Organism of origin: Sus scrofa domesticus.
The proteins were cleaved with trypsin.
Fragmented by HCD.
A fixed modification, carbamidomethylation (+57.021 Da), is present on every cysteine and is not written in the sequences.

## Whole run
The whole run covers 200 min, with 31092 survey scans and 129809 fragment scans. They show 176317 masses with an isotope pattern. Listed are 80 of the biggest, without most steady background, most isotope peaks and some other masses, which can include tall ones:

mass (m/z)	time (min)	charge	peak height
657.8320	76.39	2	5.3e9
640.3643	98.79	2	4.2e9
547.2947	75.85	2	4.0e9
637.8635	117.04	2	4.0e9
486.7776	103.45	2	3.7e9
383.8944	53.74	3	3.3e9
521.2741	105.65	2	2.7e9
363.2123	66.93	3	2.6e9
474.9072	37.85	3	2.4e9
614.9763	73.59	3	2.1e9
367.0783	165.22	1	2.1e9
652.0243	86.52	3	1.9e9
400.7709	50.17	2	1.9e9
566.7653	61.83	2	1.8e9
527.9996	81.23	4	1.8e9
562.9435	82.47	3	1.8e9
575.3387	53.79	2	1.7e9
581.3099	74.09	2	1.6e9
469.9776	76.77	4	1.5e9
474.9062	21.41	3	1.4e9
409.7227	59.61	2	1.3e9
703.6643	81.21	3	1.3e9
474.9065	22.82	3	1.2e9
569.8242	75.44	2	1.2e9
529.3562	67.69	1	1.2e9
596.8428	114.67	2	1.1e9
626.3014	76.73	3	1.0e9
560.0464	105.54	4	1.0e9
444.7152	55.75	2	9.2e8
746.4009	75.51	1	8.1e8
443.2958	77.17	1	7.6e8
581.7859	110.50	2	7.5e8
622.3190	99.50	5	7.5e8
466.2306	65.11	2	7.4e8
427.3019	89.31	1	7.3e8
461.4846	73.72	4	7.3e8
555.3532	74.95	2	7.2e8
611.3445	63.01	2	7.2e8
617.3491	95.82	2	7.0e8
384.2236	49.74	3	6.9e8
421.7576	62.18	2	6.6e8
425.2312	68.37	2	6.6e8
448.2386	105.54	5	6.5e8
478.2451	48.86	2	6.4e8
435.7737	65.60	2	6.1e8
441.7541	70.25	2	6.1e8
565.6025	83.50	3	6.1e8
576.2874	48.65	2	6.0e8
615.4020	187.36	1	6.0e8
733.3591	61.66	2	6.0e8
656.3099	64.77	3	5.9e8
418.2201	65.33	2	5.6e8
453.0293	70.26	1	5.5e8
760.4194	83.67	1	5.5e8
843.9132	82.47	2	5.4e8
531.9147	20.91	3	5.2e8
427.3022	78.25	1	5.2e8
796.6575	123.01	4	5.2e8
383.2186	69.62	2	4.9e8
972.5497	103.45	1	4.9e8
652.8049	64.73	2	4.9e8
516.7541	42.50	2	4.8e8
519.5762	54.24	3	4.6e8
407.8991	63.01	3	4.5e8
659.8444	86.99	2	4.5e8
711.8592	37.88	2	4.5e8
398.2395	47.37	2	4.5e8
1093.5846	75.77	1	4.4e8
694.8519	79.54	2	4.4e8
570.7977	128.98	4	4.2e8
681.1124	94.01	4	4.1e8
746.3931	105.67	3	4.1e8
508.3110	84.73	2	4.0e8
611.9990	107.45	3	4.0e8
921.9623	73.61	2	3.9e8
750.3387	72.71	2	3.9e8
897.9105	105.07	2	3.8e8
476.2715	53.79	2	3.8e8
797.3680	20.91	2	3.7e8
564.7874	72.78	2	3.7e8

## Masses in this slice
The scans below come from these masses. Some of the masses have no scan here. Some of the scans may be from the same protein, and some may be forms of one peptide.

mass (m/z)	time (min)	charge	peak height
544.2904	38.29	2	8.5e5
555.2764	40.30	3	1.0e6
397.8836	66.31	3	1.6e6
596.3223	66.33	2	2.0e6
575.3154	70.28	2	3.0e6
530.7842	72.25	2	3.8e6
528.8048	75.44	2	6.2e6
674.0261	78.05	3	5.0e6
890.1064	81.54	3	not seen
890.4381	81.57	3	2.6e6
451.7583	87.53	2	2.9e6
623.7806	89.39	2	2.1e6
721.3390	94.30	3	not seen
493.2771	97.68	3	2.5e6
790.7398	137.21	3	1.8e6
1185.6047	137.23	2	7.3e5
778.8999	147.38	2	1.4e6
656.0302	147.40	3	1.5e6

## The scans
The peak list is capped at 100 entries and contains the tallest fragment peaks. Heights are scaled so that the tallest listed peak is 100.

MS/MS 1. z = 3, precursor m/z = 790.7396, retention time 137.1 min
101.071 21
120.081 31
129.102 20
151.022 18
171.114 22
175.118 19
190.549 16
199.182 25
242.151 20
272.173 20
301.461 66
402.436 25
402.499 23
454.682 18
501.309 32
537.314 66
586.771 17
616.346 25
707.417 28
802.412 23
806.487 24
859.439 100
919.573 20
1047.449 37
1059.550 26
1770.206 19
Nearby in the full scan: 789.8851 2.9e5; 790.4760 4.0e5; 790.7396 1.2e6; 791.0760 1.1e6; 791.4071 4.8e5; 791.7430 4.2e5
Ranking:
#1 VALQDAASGLQEQSLGWDALAAR [0.90]
Explained peaks: y1 at 175.12, y5 at 501.31, y6 at 616.35, y7 at 802.41, y8 at 859.44, y10 at 1059.55, b2 at 171.11, imm Q at 101.07

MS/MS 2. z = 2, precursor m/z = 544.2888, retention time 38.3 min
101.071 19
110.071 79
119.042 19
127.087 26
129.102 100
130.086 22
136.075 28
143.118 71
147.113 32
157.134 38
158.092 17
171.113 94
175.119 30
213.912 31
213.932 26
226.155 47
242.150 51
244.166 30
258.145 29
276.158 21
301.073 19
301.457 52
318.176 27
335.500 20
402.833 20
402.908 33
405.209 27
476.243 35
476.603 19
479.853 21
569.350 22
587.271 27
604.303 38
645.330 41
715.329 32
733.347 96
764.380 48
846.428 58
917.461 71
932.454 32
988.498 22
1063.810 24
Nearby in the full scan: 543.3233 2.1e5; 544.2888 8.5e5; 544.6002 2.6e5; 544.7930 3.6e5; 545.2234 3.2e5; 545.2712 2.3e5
Ranking:
#1 VAALEQASGGGK [0.99]
Explained peaks: y1 at 147.11, y4 at 318.18, y5 at 405.21, y6 at 476.24, y7 at 604.30, y8 at 733.35, y9 at 846.43, y10 at 917.46, y11 at 988.50, b2 at 171.11, b3 at 242.15, y1-H2O at 129.10, y1-NH3 at 130.09, y7-NH3 at 587.27, y8-H2O at 715.33, a2 at 143.12, imm Q at 101.07

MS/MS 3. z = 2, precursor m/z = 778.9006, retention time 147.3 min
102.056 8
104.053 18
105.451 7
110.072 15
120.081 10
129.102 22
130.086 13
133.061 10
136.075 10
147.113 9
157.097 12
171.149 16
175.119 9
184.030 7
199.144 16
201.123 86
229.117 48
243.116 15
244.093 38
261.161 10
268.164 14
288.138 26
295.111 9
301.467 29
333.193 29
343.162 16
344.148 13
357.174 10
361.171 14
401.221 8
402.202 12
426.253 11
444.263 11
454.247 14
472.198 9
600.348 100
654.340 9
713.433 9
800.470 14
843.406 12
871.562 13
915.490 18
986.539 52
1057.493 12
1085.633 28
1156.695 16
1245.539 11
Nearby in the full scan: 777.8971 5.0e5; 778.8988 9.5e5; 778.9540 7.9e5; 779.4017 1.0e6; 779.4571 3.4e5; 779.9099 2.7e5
Ranking:
#1 DIDQVADSLPGLWK [0.99]
Explained peaks: y1 at 147.11, y2 at 333.19, y5 at 600.35, y6 at 713.43, y7 at 800.47, y8 at 915.49, y9 at 986.54, b2 at 229.12, b3 at 344.15, b4 at 472.20, y1-H2O at 129.10, y1-NH3 at 130.09, a2 at 201.12, int DQ at 244.09, int LPG at 268.16, int DQV at 343.16, int IDQ at 357.17, int PGLW at 454.25

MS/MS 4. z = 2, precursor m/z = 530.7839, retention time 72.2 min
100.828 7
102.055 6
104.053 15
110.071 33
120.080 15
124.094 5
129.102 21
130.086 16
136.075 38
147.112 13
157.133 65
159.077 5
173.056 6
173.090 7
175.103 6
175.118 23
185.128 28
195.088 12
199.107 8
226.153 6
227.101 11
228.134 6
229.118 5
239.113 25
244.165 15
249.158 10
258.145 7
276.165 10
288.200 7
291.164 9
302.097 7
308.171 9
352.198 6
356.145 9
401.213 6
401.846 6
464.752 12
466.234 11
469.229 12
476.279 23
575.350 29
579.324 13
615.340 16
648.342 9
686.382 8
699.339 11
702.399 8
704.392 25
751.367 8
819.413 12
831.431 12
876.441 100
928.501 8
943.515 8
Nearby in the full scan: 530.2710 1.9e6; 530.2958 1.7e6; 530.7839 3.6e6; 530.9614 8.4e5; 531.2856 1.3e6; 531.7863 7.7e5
Ranking:
#1 ALGDEVSTLR [0.99]
Explained peaks: y1 at 175.12, y2 at 288.20, y4 at 476.28, y5 at 575.35, y6 at 704.39, y7 at 819.41, y8 at 876.44, b2 at 185.13, y6-H2O at 686.38, y7-H2O++ at 401.21, a2 at 157.13, int GD at 173.06, int EV at 229.12, int GDE at 302.10, imm E at 102.06

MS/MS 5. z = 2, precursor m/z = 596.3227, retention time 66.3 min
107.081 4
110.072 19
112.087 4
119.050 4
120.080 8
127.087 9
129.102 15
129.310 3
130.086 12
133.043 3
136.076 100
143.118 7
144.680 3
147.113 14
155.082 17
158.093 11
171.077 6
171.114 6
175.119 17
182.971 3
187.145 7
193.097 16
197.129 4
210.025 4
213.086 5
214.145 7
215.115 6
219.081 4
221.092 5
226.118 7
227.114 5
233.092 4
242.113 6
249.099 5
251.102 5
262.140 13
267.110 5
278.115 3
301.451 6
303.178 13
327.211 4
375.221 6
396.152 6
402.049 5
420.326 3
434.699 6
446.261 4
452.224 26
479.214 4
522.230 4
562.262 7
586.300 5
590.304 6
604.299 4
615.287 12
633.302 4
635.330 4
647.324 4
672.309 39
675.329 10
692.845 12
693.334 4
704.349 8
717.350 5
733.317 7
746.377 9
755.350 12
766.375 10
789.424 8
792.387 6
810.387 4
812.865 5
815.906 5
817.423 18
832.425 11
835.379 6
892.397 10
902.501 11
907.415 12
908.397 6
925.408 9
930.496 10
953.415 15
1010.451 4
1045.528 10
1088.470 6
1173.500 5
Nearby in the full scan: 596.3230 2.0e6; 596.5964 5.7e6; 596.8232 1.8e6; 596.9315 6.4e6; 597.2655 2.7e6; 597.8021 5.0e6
Ranking:
#1 FREELAALDK [0.90]
Explained peaks: y1 at 147.11, y2 at 262.14, y3 at 375.22, y4 at 446.26, b4 at 562.26, b6 at 746.38, b7 at 817.42, b8 at 930.50, b9 at 1045.53, y1-H2O at 129.10, y1-NH3 at 130.09, a7 at 789.42, imm R-NH3 at 112.09, imm F at 120.08

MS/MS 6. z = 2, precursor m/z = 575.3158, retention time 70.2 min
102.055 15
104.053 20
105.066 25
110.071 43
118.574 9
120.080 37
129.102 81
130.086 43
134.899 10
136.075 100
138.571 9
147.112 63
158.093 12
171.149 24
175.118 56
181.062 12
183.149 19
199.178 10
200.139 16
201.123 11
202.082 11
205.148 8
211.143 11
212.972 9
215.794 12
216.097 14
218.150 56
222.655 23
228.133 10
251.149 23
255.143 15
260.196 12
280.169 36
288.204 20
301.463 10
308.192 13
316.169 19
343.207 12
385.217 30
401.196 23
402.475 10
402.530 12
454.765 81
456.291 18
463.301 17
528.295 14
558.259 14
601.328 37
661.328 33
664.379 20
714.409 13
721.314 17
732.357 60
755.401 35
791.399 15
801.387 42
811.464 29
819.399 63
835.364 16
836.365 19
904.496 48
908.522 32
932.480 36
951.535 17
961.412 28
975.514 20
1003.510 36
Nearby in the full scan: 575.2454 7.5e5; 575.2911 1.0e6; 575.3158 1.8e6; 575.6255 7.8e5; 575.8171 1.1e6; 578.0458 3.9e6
Ranking:
#1 RIDFEASLAK [0.99]
Explained peaks: y1 at 147.11, y2 at 218.15, b3 at 385.22, b5 at 661.33, b6 at 732.36, b7 at 819.40, b8 at 932.48, b9 at 1003.51, y1-H2O at 129.10, y1-NH3 at 130.09, y2-H2O at 200.14, y2-NH3 at 201.12, y9-H2O at 975.51, b7-H2O at 801.39, b7-H2O++ at 401.20, a7 at 791.40, imm E at 102.06, imm F at 120.08

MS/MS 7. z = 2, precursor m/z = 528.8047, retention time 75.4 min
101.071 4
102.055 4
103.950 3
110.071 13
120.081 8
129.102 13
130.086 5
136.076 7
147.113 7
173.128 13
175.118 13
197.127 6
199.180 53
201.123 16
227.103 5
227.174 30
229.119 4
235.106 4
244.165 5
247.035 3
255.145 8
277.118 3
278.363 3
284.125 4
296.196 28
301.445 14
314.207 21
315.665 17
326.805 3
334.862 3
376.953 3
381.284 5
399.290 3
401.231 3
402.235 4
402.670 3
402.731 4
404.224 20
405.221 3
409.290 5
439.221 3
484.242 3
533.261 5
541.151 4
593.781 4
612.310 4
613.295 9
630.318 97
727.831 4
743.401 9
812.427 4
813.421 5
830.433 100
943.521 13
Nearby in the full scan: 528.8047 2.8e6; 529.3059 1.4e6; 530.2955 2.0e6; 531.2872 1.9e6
Ranking:
#1 ILSLPEGTAR [0.99]
Explained peaks: y1 at 175.12, y4 at 404.22, y5 at 533.26, y6 at 630.32, y6++ at 315.67, y7 at 743.40, y8 at 830.43, y9 at 943.52, b2 at 227.17, b3 at 314.21, y6-H2O at 612.31, y6-NH3 at 613.30, y8-H2O at 812.43, b3-H2O at 296.20, a2 at 199.18, int LS-CO at 173.13, int LS at 201.12, int PE at 227.10, int PEG at 284.13, imm E at 102.06

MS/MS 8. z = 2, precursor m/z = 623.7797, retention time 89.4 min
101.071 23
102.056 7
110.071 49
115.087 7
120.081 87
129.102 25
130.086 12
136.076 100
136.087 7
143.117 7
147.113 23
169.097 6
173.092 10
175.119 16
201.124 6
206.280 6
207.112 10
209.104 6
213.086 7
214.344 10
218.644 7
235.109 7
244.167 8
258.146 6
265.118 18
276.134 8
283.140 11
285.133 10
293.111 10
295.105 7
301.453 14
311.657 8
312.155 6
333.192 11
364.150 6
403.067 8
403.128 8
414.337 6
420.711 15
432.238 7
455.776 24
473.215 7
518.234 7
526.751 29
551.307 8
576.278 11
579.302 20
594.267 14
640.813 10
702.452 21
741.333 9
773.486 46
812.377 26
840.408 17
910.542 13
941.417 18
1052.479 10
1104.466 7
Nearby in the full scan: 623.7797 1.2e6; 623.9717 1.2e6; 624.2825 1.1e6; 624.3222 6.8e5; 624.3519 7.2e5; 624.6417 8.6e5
Ranking:
#1 AAYEAFCTWK [0.99]
Explained peaks: y1 at 147.11, y2 at 333.19, y4 at 594.27, y5 at 741.33, y6 at 812.38, y7 at 941.42, y8 at 1104.47, y1-H2O at 129.10, y1-NH3 at 130.09, a2 at 115.09, int AYE at 364.15, imm E at 102.06, imm F at 120.08, imm Y at 136.08

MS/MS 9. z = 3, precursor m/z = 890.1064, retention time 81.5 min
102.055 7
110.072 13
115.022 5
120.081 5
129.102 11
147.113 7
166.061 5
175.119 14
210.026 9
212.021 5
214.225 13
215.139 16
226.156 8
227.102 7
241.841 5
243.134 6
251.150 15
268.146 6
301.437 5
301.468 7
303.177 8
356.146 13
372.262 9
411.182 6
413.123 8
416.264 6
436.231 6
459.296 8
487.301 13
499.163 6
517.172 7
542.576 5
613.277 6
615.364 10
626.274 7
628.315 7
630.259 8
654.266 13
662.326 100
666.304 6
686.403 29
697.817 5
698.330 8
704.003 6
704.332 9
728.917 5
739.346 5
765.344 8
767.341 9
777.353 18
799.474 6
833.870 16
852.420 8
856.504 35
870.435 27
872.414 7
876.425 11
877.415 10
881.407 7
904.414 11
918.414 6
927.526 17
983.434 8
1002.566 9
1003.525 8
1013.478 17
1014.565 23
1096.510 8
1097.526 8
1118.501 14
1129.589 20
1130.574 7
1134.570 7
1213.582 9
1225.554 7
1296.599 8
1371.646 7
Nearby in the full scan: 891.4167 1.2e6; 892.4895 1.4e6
Ranking:
#1 LEPSRDATPEEAGGQDSAGLAQALQR via the M+1 peak [0.95]
Explained peaks: y1 at 175.12, y2 at 303.18, y3 at 416.26, y4 at 487.30, y5 at 615.36, y6 at 686.40, y7 at 799.47, y8 at 856.50, y9 at 927.53, y10 at 1014.57, y11 at 1129.59, b2 at 243.13, b8 at 870.44, b10 at 1096.51, b11 at 1225.55, b11++ at 613.28, b12 at 1296.60, b8-H2O at 852.42, a2 at 215.14, int PEE at 356.15, imm E at 102.06

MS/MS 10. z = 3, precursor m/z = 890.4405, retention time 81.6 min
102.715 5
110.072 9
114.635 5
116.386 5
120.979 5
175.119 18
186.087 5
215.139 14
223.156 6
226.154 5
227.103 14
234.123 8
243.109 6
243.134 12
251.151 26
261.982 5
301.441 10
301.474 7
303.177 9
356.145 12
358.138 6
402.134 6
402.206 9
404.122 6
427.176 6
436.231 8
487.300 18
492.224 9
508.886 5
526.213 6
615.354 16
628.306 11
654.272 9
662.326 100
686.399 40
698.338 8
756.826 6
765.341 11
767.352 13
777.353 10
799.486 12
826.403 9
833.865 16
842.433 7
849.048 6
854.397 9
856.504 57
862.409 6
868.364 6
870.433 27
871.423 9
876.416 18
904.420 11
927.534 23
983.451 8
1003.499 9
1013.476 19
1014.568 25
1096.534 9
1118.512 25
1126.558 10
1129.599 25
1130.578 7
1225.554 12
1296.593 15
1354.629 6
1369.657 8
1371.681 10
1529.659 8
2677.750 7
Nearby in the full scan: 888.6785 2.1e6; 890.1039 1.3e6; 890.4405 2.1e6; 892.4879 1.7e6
Ranking:
#1 LEPSRDATPEEAGGQDSAGLAQALQR via the M+2 peak [0.99]
Explained peaks: y1 at 175.12, y2 at 303.18, y4 at 487.30, y5 at 615.35, y6 at 686.40, y7 at 799.49, y8 at 856.50, y9 at 927.53, y10 at 1014.57, y11 at 1129.60, y14 at 1371.68, b2 at 243.13, b6 at 698.34, b8 at 870.43, b10 at 1096.53, b11 at 1225.55, b12 at 1296.59, a2 at 215.14, a8 at 842.43, int AGG at 186.09, int GGQ at 243.11, int PEE at 356.15, int GGQD at 358.14, int PSRDAT at 628.31

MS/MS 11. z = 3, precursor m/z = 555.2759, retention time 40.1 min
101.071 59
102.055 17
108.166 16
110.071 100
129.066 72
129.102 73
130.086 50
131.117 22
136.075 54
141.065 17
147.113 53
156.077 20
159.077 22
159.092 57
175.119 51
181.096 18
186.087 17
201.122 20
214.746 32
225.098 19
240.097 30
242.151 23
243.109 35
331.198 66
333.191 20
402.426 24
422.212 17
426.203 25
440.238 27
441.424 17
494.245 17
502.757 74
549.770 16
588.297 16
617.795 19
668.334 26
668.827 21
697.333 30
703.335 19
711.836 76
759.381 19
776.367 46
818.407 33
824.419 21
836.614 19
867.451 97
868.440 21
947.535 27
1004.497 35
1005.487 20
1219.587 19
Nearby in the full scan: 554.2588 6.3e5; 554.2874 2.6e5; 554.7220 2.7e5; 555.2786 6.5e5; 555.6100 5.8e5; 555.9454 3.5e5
Ranking:
#1 GALSTTEHGLEQHQR [0.99]
Explained peaks: y1 at 175.12, y3 at 440.24, y5 at 697.33, y7 at 867.45, y8 at 1004.50, y8++ at 502.76, y10++ at 617.80, y11++ at 668.33, y12++ at 711.84, b2 at 129.07, b3 at 242.15, y8-NH3++ at 494.25, y12-NH3++ at 703.34, y13-H2O++ at 759.38, a2 at 101.07, int LS at 201.12, imm E at 102.06, imm H at 110.07

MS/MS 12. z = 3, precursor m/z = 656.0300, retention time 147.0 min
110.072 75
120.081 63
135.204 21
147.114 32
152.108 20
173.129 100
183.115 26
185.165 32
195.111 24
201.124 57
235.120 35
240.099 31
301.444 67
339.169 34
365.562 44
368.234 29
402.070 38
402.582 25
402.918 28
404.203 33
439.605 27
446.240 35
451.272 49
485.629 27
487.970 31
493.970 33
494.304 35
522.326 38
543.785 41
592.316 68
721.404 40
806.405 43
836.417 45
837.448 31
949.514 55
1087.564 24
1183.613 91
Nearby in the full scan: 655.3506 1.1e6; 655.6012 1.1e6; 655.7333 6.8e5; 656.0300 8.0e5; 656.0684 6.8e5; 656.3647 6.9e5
Ranking:
#1 SLEQVLLPHIDTFLQGR [0.90]
Explained peaks: y6 at 721.40, y7 at 836.42, y8 at 949.51, y9++ at 543.79, y10 at 1183.61, y10++ at 592.32, b2 at 201.12, b2-H2O at 183.12, a2 at 173.13, int PH at 235.12, int FLQG at 446.24, imm H at 110.07, imm F at 120.08

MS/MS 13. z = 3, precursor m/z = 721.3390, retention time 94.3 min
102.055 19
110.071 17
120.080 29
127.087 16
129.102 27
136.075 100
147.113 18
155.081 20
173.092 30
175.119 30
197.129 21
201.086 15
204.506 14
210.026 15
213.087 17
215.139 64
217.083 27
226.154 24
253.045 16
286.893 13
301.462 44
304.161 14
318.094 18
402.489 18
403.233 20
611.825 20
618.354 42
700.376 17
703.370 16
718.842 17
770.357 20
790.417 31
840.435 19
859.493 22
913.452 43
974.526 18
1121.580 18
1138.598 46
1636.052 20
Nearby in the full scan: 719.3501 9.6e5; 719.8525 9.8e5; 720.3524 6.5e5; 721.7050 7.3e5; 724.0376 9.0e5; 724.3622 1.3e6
Ranking:
#1 ELYSESDDTFDQISKVER via the M+1 peak [0.99]
Explained peaks: y1 at 175.12, y2 at 304.16, y3 at 403.23, y5 at 618.35, y7 at 859.49, y8 at 974.53, y9 at 1121.58, y10++ at 611.83, y13++ at 770.36, a1 at 102.06, a2 at 215.14, int SE at 217.08, int SDD at 318.09, imm F at 120.08, imm Y at 136.08

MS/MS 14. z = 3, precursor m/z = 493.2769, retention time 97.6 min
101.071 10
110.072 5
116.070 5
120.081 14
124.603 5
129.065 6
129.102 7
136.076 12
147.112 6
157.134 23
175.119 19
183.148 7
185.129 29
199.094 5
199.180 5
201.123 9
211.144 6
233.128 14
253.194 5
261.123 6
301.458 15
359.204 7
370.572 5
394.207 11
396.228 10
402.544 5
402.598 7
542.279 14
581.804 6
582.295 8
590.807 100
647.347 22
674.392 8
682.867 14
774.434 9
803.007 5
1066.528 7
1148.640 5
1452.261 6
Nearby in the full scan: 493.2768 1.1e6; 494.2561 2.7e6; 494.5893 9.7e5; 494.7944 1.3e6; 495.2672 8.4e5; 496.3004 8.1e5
Ranking:
#1 LALPYEYLRPSR [0.99]
Explained peaks: y1 at 175.12, y3 at 359.20, y6++ at 396.23, y8++ at 542.28, y9++ at 590.81, y9+++ at 394.21, y10++ at 647.35, y11++ at 682.87, b2 at 185.13, y6-NH3 at 774.43, y8-NH3 at 1066.53, y9-H2O++ at 581.80, y9-NH3++ at 582.30, a2 at 157.13, int LP-CO at 183.15, int LP at 211.14, int PY-CO at 233.13, int PY at 261.12, imm Y at 136.08

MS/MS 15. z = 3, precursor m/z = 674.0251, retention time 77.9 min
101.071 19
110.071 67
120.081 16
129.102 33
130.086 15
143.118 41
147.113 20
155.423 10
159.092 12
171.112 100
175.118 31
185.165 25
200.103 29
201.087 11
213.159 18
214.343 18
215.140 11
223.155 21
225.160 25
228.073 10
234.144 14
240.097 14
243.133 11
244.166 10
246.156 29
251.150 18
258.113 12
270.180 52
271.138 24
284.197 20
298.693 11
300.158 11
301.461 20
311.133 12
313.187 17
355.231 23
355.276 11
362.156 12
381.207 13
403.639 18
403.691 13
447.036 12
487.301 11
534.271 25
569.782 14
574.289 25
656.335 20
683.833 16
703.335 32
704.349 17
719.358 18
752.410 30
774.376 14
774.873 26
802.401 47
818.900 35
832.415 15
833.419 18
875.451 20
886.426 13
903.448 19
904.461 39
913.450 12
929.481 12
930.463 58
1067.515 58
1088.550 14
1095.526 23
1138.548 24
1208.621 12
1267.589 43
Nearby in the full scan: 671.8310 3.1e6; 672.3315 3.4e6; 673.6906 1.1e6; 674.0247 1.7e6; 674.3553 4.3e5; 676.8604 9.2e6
Ranking:
#1 VAVLAQAVEAHQVEAEQAR via the M+1 peak [0.99]
Explained peaks: y1 at 175.12, y2 at 246.16, y5 at 574.29, y6 at 703.34, y7 at 802.40, y8 at 930.46, y9 at 1067.52, y9++ at 534.27, y10 at 1138.55, y10++ at 569.78, y11 at 1267.59, y12++ at 683.83, y13++ at 719.36, y15++ at 818.90, y16++ at 875.45, b2 at 171.11, b3 at 270.18, y8-NH3 at 913.45, y14-H2O++ at 774.38, y14-NH3++ at 774.87, a2 at 143.12, int VL-CO at 185.17, int AQ at 200.10, int EA at 201.09, int VL at 213.16, int AQA at 271.14, int AVL at 284.20, int LAQ at 313.19, int AVLA at 355.23, imm Q at 101.07, imm H at 110.07

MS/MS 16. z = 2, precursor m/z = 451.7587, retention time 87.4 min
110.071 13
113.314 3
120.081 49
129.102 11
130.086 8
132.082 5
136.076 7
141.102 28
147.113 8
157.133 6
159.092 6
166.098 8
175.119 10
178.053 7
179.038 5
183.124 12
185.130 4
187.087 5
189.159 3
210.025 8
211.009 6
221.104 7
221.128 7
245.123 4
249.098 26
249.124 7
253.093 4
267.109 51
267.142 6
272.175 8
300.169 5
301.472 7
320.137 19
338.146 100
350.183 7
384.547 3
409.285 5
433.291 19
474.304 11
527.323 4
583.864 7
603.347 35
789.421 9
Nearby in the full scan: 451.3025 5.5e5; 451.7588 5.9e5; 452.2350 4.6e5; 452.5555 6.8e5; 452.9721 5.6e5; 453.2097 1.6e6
Ranking:
#1 LWEVISR [0.75]
Explained peaks: y1 at 175.12, y4 at 474.30, y5 at 603.35, y6 at 789.42, b2 at 300.17, y2-NH3 at 245.12, a2 at 272.18, imm W at 159.09

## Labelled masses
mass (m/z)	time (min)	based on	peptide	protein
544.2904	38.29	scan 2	VAALEQASGGGK	Multimerin-2 (A0A8D1S3R9)
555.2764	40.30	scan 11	GALSTTEHGLEQHQR	Multimerin-2 (A0A8D1S3R9)
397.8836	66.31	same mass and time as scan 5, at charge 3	FREELAALDK	ALOX15
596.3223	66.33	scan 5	FREELAALDK	ALOX15
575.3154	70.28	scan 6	RIDFEASLAK	ALOX15
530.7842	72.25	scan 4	ALGDEVSTLR	Multimerin-2 (A0A8D1S3R9)
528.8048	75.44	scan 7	ILSLPEGTAR	ALOX15
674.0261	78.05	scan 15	VAVLAQAVEAHQVEAEQAR via the M+1 peak	Multimerin-2 (A0A8D1S3R9)
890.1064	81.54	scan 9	LEPSRDATPEEAGGQDSAGLAQALQR via the M+1 peak	Multimerin-2 (A0A8D1S3R9)
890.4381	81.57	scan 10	LEPSRDATPEEAGGQDSAGLAQALQR via the M+2 peak	Multimerin-2 (A0A8D1S3R9)
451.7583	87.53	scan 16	LWEVISR (uncertain)	ALOX15, if the peptide is right
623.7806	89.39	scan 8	AAYEAFCTWK	Succinate-semialdehyde dehydrogenase (A0A8D1H8T6)
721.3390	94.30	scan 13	ELYSESDDTFDQISKVER via the M+1 peak	Multimerin-2 (A0A8D1S3R9)
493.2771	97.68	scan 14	LALPYEYLRPSR	ALOX15
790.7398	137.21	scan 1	VALQDAASGLQEQSLGWDALAAR	Multimerin-2 (A0A8D1S3R9)
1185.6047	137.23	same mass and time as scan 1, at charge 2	VALQDAASGLQEQSLGWDALAAR	Multimerin-2 (A0A8D1S3R9)
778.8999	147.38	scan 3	DIDQVADSLPGLWK	Multimerin-2 (A0A8D1S3R9)
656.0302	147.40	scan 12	SLEQVLLPHIDTFLQGR	Multimerin-2 (A0A8D1S3R9)

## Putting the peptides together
- Scans 1, 2, 3, 4, 9, 10, 11, 12, 13 and 15: 9 peptides of Multimerin-2 (A0A8D1S3R9). These scans cover residues 195-208, 231-247, 421-438, 547-565, 577-586, 646-680, 685-710 and 739-753 of its 947 residues.
- Scans 5, 6, 7 and 14: 4 peptides of Polyunsaturated fatty acid lipoxygenase ALOX15 (ALOX15, P16469). These scans cover residues 106-115, 172-181, 627-636 and 645-656 of its 663 residues. Scan 16 may belong here too.